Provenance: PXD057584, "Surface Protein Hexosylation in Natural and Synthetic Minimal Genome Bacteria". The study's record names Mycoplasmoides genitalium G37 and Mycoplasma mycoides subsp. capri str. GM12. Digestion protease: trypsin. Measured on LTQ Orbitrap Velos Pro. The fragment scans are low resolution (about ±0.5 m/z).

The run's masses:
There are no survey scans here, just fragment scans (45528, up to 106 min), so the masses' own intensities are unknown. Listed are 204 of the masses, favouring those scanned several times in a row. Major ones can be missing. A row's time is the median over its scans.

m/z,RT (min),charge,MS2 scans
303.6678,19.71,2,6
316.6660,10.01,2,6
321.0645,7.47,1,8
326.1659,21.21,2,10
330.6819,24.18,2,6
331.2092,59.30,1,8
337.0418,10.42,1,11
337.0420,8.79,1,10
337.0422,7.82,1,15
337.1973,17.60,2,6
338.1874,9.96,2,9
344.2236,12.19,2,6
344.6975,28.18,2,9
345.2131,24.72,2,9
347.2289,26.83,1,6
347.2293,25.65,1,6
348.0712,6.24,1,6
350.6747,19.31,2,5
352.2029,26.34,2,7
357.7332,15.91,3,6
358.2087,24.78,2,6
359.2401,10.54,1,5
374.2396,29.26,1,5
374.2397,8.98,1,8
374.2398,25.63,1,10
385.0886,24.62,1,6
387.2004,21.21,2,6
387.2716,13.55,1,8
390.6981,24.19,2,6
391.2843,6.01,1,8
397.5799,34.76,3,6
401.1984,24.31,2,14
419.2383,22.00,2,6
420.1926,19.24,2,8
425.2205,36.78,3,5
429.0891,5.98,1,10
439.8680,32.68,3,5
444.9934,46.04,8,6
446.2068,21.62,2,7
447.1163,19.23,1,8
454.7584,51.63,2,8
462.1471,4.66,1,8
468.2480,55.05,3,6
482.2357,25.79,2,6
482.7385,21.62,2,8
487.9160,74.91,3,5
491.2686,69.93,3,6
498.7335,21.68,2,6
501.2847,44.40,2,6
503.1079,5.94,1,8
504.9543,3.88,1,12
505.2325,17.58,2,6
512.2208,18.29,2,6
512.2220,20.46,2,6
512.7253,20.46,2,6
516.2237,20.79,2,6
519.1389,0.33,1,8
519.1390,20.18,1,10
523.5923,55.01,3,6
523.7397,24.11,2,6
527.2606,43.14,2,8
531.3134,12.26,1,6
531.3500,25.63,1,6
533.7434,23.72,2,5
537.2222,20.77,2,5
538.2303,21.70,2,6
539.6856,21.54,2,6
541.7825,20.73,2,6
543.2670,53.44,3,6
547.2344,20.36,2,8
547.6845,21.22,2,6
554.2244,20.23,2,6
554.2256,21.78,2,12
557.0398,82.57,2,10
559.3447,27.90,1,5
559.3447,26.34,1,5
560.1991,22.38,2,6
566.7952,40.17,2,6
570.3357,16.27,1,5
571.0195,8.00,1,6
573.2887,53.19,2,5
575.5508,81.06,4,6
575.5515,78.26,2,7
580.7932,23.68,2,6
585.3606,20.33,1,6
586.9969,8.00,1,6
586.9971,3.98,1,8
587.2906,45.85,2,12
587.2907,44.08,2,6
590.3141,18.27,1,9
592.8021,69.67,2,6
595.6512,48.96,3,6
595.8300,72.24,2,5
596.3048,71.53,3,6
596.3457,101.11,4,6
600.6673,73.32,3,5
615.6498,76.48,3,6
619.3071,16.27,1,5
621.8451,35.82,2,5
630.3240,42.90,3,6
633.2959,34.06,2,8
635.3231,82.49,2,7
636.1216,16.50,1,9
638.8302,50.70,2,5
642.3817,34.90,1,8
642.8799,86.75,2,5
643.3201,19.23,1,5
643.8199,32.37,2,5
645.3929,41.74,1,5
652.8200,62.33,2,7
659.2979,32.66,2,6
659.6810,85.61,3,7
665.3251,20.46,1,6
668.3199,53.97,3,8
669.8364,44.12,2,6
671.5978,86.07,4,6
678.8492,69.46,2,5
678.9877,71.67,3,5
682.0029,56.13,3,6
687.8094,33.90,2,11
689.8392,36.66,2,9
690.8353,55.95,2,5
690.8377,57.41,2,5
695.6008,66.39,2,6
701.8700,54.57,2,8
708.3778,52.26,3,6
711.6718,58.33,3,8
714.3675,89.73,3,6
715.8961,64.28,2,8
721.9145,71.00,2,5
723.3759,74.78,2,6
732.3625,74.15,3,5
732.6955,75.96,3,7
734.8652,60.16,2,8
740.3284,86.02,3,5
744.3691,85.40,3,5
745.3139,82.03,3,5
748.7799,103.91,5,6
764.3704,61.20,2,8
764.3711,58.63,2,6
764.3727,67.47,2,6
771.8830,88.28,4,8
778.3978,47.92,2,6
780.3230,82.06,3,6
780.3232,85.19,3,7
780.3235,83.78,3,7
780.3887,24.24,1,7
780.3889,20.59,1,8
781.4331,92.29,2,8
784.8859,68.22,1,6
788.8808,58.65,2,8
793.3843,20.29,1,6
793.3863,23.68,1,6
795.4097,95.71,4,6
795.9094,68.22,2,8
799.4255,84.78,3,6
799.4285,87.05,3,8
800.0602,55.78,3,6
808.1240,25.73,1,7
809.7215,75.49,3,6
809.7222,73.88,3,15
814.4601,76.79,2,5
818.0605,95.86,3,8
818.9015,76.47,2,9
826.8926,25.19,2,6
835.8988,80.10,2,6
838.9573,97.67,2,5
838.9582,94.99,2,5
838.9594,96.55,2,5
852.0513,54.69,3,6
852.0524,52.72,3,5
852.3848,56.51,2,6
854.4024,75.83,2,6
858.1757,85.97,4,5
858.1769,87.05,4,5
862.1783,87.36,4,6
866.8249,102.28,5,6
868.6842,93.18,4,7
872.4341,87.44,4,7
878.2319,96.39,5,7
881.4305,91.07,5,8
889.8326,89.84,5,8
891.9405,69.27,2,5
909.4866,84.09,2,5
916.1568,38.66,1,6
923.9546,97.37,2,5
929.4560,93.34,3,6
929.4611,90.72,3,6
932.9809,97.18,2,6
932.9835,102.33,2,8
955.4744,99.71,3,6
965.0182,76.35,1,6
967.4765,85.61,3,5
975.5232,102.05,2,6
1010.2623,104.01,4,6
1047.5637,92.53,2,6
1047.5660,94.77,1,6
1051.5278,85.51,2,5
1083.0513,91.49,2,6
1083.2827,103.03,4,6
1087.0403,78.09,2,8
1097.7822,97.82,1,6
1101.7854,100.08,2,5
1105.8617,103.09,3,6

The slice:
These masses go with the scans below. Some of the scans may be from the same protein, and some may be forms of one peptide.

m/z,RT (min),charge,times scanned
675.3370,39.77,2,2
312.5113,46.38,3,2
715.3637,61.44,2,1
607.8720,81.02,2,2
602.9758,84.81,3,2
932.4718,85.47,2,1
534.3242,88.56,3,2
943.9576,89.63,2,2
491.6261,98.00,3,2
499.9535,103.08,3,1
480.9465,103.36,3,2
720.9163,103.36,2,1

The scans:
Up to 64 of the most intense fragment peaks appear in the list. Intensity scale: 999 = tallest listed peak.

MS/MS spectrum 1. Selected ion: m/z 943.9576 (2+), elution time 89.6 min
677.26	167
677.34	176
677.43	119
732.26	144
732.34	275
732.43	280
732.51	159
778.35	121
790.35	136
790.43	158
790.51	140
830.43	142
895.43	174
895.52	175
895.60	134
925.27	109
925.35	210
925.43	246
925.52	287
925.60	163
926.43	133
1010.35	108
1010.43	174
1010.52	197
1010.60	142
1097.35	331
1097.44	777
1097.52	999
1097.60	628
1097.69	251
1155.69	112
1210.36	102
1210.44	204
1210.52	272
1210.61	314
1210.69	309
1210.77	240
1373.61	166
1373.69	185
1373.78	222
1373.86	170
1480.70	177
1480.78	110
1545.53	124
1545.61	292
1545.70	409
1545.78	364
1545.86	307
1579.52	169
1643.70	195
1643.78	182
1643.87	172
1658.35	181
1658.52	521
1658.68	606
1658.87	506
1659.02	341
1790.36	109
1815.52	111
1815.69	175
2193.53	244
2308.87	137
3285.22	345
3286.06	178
Peptide call: DLIN[+0.9840]GYISDYPDLYPK
Certainty: confident
Also possible: n/a
Protein: Glycerophosphoryl diester phosphodiesterase family protein (TS59_0167, A0AAE2EI40, Mycoplasma mycoides)
Identified fragments: [(732.43, "y6"), (895.52, "y7"), (1010.52, "y8"), (1097.52, "y9"), (1210.61, "y10"), (1373.78, "y11"), (1545.70, "y13"), (1658.68, "y14"), (677.34, "b6"), (790.43, "b7"), (1155.69, "b10"), (1480.70, "b13"), (1643.70, "b14")]

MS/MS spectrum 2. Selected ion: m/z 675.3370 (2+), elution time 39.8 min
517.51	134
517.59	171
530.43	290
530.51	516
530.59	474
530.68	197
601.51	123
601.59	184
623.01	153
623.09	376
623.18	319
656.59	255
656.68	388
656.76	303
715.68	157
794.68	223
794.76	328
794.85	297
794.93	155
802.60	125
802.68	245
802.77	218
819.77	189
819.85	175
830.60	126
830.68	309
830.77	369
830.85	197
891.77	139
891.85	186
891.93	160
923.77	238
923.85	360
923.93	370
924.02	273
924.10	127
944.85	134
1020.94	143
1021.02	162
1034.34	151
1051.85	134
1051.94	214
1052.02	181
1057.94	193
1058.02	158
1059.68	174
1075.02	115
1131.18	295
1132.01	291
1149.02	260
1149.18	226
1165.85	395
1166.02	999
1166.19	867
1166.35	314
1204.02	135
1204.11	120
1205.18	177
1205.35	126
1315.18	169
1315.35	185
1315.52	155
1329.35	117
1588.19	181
Peptide call: IANQENYQIEK
Certainty: tentative
Also possible: n/a
Protein: DNA polymerase III subunit gamma/tau (dnaX, A0AAE2JTU2, Mycoplasma mycoides), if the peptide is right
Identified fragments: [(517.59, "y4"), (794.76, "y6"), (923.93, "y7"), (1051.94, "y8"), (1166.02, "y9"), (1204.02, "b10"), (944.85, "b8-NH3"), (1057.94, "b9-NH3")]

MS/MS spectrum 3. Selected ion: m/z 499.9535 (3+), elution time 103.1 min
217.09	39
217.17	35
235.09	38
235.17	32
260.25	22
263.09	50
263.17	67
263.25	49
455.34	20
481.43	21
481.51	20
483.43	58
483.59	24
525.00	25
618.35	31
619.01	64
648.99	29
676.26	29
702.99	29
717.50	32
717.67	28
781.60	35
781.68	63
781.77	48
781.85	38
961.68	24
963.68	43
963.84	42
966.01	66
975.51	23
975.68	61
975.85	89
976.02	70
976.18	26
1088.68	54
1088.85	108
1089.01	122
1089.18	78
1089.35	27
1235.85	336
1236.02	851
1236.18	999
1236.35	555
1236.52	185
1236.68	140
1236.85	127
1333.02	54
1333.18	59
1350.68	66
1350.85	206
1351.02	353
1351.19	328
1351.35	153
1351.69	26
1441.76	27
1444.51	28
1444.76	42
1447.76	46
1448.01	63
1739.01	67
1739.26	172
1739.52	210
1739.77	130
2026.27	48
Peptide call: FDFLH[+57.0215]PPITLLK
Certainty: tentative
Also possible: n/a
Protein: Glycerophosphoryl diester phosphodiesterase family protein (TS59_0167, A0AAE2EI40, Mycoplasma mycoides), if the peptide is right
Identified fragments: [(260.25, "y2"), (781.68, "y7"), (975.85, "y8"), (1089.01, "y9"), (1236.18, "y10"), (1351.02, "y11"), (676.26, "y11²⁺"), (263.17, "b2"), (717.50, "b5"), (1333.02, "y11-H2O")]

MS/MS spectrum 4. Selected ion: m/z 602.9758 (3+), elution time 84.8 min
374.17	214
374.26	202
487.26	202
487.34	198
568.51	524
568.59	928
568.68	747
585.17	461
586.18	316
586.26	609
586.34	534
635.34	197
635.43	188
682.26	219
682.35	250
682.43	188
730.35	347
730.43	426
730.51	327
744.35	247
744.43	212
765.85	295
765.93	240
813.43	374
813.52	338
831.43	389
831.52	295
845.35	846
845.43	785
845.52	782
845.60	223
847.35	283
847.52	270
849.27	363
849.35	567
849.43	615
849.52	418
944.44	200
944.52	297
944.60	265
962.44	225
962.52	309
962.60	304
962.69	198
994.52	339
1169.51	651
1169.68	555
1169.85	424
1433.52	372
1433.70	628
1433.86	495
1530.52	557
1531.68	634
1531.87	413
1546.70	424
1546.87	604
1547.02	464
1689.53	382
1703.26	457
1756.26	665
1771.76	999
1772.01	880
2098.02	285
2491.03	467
Peptide call: YLTINDEIDQDLINK
Certainty: confident
Also possible: n/a
Protein: DNA polymerase III subunit gamma/tau (dnaX, A0AAE2JTU2, Mycoplasma mycoides)
Identified fragments: [(374.17, "y3"), (487.26, "y4"), (730.43, "y6"), (845.35, "y7"), (765.85, "y13²⁺"), (849.43, "b7"), (962.52, "b8"), (1433.70, "b12"), (1546.87, "b13"), (944.52, "b8-H2O")]

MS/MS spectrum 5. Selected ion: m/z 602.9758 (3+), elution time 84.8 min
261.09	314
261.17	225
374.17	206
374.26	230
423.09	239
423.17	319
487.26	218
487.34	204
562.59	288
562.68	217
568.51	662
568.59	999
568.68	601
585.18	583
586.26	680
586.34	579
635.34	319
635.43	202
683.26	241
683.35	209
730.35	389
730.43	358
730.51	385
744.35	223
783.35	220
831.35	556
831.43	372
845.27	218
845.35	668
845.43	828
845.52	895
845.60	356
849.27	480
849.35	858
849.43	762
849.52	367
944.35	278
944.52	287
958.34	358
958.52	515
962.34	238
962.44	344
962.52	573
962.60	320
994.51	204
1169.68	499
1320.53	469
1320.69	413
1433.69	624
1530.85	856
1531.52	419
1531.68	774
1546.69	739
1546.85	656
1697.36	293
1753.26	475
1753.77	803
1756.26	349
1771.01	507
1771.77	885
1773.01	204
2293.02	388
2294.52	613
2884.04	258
The same precursor as scan 4 and at about the same time. Recurring here: that scan's b7, b8, b12, b13, y3, y4, y6 and y7.
Peptide call: YLTINDEIDQDLINK
Certainty: confident
Also possible: n/a
Protein: DNA polymerase III subunit gamma/tau (dnaX, A0AAE2JTU2, Mycoplasma mycoides)
Identified fragments: [(261.09, "y2"), (374.26, "y3"), (487.26, "y4"), (730.35, "y6"), (845.52, "y7"), (423.17, "y7²⁺"), (958.52, "y8"), (1530.85, "y13"), (849.35, "b7"), (962.52, "b8"), (1320.53, "b11"), (1433.69, "b12"), (1546.69, "b13"), (944.52, "b8-H2O"), (831.35, "b14²⁺ or b7-H2O")]

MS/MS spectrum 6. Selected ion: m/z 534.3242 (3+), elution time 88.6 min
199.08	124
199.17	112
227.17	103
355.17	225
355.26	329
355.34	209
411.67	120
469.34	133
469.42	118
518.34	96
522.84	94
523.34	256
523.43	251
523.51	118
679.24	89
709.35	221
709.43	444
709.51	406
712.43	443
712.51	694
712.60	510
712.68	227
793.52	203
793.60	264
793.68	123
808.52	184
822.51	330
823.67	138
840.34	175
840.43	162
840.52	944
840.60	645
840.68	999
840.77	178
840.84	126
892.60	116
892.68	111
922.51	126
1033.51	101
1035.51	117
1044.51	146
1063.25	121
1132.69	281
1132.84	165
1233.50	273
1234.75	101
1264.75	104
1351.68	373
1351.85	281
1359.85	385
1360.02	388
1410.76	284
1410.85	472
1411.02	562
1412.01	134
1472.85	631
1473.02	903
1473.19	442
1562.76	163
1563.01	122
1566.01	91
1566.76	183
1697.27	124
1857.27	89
Peptide call: KLNIPLNVWTFKK
Certainty: fairly confident
Also possible: n/a
Protein: Glycerophosphoryl diester phosphodiesterase family protein (TS59_0167, A0AAE2EI40, Mycoplasma mycoides)
Identified fragments: [(523.34, "y4"), (709.43, "y5"), (355.26, "y5²⁺"), (808.52, "y6"), (922.51, "y7"), (1035.51, "y8"), (518.34, "y8²⁺"), (1132.69, "y9"), (1360.02, "y11"), (1473.02, "y12"), (469.34, "b4"), (793.60, "b7"), (892.60, "b8")]

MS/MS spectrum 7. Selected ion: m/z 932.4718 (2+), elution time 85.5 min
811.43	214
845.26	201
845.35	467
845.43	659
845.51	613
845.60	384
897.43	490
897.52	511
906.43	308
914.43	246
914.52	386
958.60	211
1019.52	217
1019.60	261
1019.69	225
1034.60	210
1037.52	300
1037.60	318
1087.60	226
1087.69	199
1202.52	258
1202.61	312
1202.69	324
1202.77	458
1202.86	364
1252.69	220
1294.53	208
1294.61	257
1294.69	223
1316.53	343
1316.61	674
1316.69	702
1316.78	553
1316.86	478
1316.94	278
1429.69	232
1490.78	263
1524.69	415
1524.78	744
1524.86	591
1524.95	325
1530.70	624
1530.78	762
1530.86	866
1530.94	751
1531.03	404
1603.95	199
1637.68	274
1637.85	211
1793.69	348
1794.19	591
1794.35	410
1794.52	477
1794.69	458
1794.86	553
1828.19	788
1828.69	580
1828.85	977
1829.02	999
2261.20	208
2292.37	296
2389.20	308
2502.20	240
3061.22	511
Peptide call: [+57.0215]-YLTINDEIDQDLINK
Certainty: doubtful
Also possible: n/a
Protein: DNA polymerase III subunit gamma/tau (dnaX, A0AAE2JTU2, Mycoplasma mycoides), if the peptide is right
Identified fragments: [(845.43, "y7"), (958.60, "y8"), (1087.60, "y9"), (1202.77, "y10"), (1316.69, "y11"), (1429.69, "y12"), (1530.86, "y13"), (906.43, "b7"), (1019.60, "b8"), (1490.78, "b12"), (1603.95, "b13")]

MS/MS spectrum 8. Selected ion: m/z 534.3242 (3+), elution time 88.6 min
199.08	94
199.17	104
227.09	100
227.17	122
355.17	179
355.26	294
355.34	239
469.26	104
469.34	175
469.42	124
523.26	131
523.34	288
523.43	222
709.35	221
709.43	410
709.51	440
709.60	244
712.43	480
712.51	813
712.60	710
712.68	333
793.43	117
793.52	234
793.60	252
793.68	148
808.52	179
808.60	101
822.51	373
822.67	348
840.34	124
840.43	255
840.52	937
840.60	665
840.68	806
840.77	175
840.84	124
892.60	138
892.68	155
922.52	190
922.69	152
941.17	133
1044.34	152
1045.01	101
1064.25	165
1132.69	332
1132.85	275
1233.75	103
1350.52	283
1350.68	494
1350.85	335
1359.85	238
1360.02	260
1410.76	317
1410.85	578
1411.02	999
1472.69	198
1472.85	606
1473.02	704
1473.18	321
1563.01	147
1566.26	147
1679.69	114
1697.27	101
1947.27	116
Same precursor as scan 6 and at about the same time. The peaks in common include scan 6's y4, y5, y5²⁺, y6, y7, y9, y11 and y12.
Peptide call: KLNIPLNVWTFKK
Certainty: fairly confident
Also possible: n/a
Protein: Glycerophosphoryl diester phosphodiesterase family protein (TS59_0167, A0AAE2EI40, Mycoplasma mycoides)
Identified fragments: [(523.34, "y4"), (709.51, "y5"), (355.26, "y5²⁺"), (808.52, "y6"), (922.52, "y7"), (1132.69, "y9"), (1360.02, "y11"), (1473.02, "y12"), (469.34, "b4"), (793.60, "b7"), (892.68, "b8")]

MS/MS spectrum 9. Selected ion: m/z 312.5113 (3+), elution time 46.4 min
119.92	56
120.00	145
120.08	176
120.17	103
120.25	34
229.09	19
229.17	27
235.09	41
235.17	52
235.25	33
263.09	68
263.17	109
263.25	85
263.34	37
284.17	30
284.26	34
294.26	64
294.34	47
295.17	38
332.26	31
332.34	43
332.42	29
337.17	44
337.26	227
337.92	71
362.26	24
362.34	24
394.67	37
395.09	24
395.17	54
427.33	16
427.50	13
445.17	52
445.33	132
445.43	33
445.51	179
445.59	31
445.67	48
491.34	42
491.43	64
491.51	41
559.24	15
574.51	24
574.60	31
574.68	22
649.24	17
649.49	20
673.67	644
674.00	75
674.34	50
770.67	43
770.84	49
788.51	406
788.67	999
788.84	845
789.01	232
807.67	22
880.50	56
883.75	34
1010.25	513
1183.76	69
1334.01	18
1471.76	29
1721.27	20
Peptide call: FDVELGKK
Certainty: confident
Also possible: n/a
Protein: Glycerophosphoryl diester phosphodiesterase family protein (TS59_0167, A0AAE2EI40, Mycoplasma mycoides)
Identified fragments: [(332.34, "y3"), (445.51, "y4"), (574.60, "y5"), (673.67, "y6"), (337.26, "y6²⁺"), (788.67, "y7"), (263.17, "b2"), (362.34, "b3"), (491.43, "b4"), (235.17, "a2"), (120.08, "imm(F)")]

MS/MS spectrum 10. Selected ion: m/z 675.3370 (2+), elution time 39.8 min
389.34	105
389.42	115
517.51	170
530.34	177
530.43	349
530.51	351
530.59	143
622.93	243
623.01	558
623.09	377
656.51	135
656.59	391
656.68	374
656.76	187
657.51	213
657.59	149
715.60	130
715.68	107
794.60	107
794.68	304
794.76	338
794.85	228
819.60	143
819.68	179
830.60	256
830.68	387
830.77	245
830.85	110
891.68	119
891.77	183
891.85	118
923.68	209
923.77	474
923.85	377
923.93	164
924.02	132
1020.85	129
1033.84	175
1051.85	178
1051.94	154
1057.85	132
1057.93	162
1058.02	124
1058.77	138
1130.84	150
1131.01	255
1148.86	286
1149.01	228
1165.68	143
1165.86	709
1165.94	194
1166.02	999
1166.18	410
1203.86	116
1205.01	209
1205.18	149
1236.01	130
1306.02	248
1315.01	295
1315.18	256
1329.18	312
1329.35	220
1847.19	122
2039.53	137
Peptide call: IANQENYQIEK
Certainty: leaning
Also possible: n/a
Protein: DNA polymerase III subunit gamma/tau (dnaX, A0AAE2JTU2, Mycoplasma mycoides), if the peptide is right
Identified fragments: [(389.42, "y3"), (794.76, "y6"), (923.77, "y7"), (1051.85, "y8"), (1166.02, "y9"), (1203.86, "b10"), (1033.84, "y8-H2O"), (1148.86, "y9-NH3"), (1057.85, "b9-NH3"), (517.51, "y4 or y8-H2O²⁺")]

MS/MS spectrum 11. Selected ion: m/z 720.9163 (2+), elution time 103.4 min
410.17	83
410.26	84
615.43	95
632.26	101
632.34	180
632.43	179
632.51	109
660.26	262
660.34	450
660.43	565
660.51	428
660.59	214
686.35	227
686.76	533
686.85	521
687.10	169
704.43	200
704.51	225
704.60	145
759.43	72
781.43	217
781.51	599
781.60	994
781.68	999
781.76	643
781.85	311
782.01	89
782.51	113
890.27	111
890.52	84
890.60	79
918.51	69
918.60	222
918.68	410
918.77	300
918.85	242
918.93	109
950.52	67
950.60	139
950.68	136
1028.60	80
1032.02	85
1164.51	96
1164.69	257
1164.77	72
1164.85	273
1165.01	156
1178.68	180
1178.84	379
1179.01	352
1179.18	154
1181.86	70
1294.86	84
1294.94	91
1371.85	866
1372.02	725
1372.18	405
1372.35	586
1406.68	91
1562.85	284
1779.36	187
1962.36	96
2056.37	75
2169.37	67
Peptide call: FDFLHPPITLLK
Certainty: fairly confident
Also possible: n/a
Protein: Glycerophosphoryl diester phosphodiesterase family protein (TS59_0167, A0AAE2EI40, Mycoplasma mycoides)
Identified fragments: [(781.68, "y7"), (918.68, "y8"), (1032.02, "y9"), (1178.84, "y10"), (410.26, "b3"), (660.43, "b5"), (1181.86, "b10"), (1294.94, "b11"), (950.52, "b8-NH3"), (1164.77, "b10-NH3"), (632.34, "a5")]

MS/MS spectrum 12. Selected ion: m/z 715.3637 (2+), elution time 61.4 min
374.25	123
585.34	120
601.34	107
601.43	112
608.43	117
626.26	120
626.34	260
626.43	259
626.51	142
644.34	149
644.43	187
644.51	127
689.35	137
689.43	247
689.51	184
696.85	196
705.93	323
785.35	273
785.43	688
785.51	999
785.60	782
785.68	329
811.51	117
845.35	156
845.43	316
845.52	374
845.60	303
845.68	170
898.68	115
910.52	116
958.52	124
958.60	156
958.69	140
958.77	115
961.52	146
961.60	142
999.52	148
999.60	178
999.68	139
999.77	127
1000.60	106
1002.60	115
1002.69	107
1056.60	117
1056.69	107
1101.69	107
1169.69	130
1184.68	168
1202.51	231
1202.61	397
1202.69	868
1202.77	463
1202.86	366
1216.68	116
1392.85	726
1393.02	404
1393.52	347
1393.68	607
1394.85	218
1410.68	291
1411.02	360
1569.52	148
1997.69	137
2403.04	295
Compared with scan 4, this peptide measures about 377.19 Da lighter. Recurring here: scan 4's y3 and y7. Moved by the same mass: that scan's b8 to 585.34 (b5 here), b12 to 1056.60 (b9 here), b13 to 1169.69 (b10 here).
Peptide call: INDEIDQDLINK
Certainty: tentative
Also possible: n/a
Protein: DNA polymerase III subunit gamma/tau (dnaX, A0AAE2JTU2, Mycoplasma mycoides), if the peptide is right
Identified fragments: [(374.25, "y3"), (845.52, "y7"), (958.60, "y8"), (1202.69, "y10"), (585.34, "b5"), (1056.60, "b9"), (1169.69, "b10"), (1184.68, "y10-H2O"), (811.51, "b7-NH3"), (705.93, "parent-H2O²⁺")]

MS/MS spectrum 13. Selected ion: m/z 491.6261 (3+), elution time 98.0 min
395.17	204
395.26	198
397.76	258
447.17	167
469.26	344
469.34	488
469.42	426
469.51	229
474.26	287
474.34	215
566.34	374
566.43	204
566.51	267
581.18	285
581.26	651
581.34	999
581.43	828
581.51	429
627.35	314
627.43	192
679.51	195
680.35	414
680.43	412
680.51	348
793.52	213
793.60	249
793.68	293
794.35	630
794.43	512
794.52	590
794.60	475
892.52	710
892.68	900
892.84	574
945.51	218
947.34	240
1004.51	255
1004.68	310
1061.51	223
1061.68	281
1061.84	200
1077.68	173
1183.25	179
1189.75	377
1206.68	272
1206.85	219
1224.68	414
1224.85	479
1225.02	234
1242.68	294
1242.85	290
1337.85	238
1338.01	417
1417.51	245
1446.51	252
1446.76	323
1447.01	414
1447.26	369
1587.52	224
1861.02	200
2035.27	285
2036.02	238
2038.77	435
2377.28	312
Relative to scan 6, the neutral mass is about 128.09 Da lighter. Recurring here: that scan's b4, b7 and b8. Moved by the same mass: that scan's y4 to 395.17 (y3 here), y5 to 581.34 (y4 here), y6 to 680.35 (y5 here), y7 to 794.35 (y6 here), y9 to 1004.68 (y8 here).
Peptide call: KLNIPLNVWTFK
Certainty: confident
Also possible: n/a
Protein: Glycerophosphoryl diester phosphodiesterase family protein (TS59_0167, A0AAE2EI40, Mycoplasma mycoides)
Identified fragments: [(395.17, "y3"), (581.34, "y4"), (680.35, "y5"), (794.35, "y6"), (1004.68, "y8"), (469.34, "b4"), (566.34, "b5"), (679.51, "b6"), (793.68, "b7"), (892.68, "b8"), (447.17, "b8²⁺"), (1061.68, "b9-NH3")]

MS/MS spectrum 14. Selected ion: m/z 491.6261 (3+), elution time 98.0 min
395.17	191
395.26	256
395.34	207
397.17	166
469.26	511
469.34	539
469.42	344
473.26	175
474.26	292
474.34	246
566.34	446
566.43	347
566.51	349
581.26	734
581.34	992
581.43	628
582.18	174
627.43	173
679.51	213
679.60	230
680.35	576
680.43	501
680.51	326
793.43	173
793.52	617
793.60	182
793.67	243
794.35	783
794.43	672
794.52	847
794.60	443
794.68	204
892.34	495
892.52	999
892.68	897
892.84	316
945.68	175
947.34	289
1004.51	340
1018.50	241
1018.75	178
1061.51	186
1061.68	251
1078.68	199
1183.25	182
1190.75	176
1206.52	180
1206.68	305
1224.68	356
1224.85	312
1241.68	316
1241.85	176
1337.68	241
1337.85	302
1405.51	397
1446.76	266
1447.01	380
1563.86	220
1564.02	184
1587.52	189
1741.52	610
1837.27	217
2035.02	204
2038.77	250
Same precursor as scan 13 and at about the same time. Recurring here: scan 13's b6, b7, b8, y3, y4, y5, y6 and y8.
Peptide call: KLNIPLNVWTFK
Certainty: confident
Also possible: n/a
Protein: Glycerophosphoryl diester phosphodiesterase family protein (TS59_0167, A0AAE2EI40, Mycoplasma mycoides)
Identified fragments: [(395.26, "y3"), (581.34, "y4"), (680.35, "y5"), (794.52, "y6"), (1004.51, "y8"), (469.34, "b4"), (566.34, "b5"), (679.60, "b6"), (793.52, "b7"), (397.17, "b7²⁺"), (892.52, "b8"), (1078.68, "b9"), (1061.68, "b9-NH3")]

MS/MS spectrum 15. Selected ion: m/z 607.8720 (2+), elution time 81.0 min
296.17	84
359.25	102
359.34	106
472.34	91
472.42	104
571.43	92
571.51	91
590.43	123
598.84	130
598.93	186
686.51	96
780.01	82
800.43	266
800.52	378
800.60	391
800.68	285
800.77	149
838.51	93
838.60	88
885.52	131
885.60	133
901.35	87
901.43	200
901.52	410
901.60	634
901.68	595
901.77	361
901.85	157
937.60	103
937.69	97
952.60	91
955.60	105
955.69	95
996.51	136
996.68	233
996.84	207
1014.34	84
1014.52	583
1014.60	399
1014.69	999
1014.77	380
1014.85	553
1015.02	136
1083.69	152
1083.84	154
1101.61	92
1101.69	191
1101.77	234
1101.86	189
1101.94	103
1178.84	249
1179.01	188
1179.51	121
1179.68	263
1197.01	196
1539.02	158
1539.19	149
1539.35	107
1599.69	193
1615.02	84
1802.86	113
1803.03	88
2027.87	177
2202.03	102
Peptide call: ISLTNDVIVLK
Certainty: confident
Also possible: n/a
Protein: DNA polymerase III subunit gamma/tau (dnaX, A0AAE2JTU2, Mycoplasma mycoides)
Identified fragments: [(359.34, "y3"), (472.42, "y4"), (571.43, "y5"), (686.51, "y6"), (800.60, "y7"), (901.60, "y8"), (1014.69, "y9"), (1101.77, "y10"), (955.60, "b9"), (996.68, "y9-H2O"), (1083.69, "y10-H2O"), (296.17, "b3-H2O"), (838.51, "b8-H2O"), (937.60, "b9-H2O"), (598.93, "parent-H2O²⁺")]

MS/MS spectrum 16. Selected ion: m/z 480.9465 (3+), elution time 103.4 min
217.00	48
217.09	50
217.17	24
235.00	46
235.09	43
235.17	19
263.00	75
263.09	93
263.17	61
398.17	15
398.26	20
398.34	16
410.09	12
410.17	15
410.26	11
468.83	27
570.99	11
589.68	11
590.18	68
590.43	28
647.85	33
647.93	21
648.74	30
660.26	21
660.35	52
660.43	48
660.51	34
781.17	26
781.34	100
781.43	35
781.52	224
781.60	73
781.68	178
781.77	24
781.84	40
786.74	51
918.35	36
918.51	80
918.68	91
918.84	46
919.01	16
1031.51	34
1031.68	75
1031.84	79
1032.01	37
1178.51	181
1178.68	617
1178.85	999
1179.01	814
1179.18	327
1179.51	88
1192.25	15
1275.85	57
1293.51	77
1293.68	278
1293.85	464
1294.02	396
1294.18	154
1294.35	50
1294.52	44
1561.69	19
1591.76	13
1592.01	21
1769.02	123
Same neutral mass as scan 11, at another charge and at about the same time. Recurring here: that scan's b3, b5, y7, y8, y9 and y10.
Peptide call: FDFLHPPITLLK
Certainty: fairly confident
Also possible: n/a
Protein: Glycerophosphoryl diester phosphodiesterase family protein (TS59_0167, A0AAE2EI40, Mycoplasma mycoides)
Identified fragments: [(781.52, "y7"), (918.68, "y8"), (1031.84, "y9"), (1178.85, "y10"), (590.18, "y10²⁺"), (1293.85, "y11"), (263.09, "b2"), (410.17, "b3"), (660.35, "b5"), (1275.85, "y11-H2O"), (235.09, "a2")]

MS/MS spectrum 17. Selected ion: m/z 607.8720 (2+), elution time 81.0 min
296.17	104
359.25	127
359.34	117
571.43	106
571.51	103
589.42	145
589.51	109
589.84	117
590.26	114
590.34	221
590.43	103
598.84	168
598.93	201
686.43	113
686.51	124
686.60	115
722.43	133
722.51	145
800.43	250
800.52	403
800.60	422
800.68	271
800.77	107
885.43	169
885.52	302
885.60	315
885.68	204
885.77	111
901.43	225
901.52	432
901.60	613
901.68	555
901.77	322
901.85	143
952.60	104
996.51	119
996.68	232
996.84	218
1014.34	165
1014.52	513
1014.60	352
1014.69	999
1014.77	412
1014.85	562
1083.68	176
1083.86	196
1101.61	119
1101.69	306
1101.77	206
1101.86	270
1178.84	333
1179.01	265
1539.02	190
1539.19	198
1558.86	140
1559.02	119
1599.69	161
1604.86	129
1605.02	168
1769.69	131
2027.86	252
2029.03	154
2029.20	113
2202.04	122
Same precursor as scan 15 and at about the same time. The peaks in common include scan 15's y3, y5, y6, y7, y8, y9 and y10.
Peptide call: ISLTNDVIVLK
Certainty: fairly confident
Also possible: n/a
Protein: DNA polymerase III subunit gamma/tau (dnaX, A0AAE2JTU2, Mycoplasma mycoides)
Identified fragments: [(359.25, "y3"), (571.43, "y5"), (686.51, "y6"), (800.60, "y7"), (901.60, "y8"), (1014.69, "y9"), (1101.69, "y10"), (996.68, "y9-H2O"), (1083.68, "y10-H2O"), (296.17, "b3-H2O"), (598.93, "parent-H2O²⁺")]

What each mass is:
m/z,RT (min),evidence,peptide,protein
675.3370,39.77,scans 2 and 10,IANQENYQIEK (uncertain),"dnaX, if the peptide is right"
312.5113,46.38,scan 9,FDVELGKK,Glycerophosphoryl diester phosphodiesterase family protein (A0AAE2EI40)
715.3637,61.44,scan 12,INDEIDQDLINK (uncertain),"dnaX, if the peptide is right"
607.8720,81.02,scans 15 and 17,ISLTNDVIVLK,dnaX
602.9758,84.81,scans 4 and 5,YLTINDEIDQDLINK,dnaX
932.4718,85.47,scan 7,[+57.0215]-YLTINDEIDQDLINK (only a guess),"dnaX, if the peptide is right"
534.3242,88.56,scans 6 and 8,KLNIPLNVWTFKK,Glycerophosphoryl diester phosphodiesterase family protein (A0AAE2EI40)
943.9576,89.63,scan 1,DLIN[+0.9840]GYISDYPDLYPK,Glycerophosphoryl diester phosphodiesterase family protein (A0AAE2EI40)
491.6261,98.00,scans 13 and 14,KLNIPLNVWTFK,Glycerophosphoryl diester phosphodiesterase family protein (A0AAE2EI40)
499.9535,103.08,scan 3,FDFLH[+57.0215]PPITLLK (only a guess),"Glycerophosphoryl diester phosphodiesterase family protein (A0AAE2EI40), if the peptide is right"
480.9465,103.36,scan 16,FDFLHPPITLLK,Glycerophosphoryl diester phosphodiesterase family protein (A0AAE2EI40)
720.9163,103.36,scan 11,FDFLHPPITLLK,Glycerophosphoryl diester phosphodiesterase family protein (A0AAE2EI40)

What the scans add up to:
- Scans 1, 6, 8, 9, 11, 13, 14 and 16: 5 peptides of Glycerophosphoryl diester phosphodiesterase family protein (TS59_0167, A0AAE2EI40, Mycoplasma mycoides). These scans cover residues 164-183, 193-205 and 218-233 of its 234 residues. Scan 3 may belong here too.
- Scans 4, 5, 15 and 17: 2 peptides of DNA polymerase III subunit gamma/tau (dnaX, A0AAE2JTU2, Mycoplasma mycoides). These scans cover residues 539-549 and 621-635 of its 648 residues. Scans 2, 7, 10 and 12 may belong here too.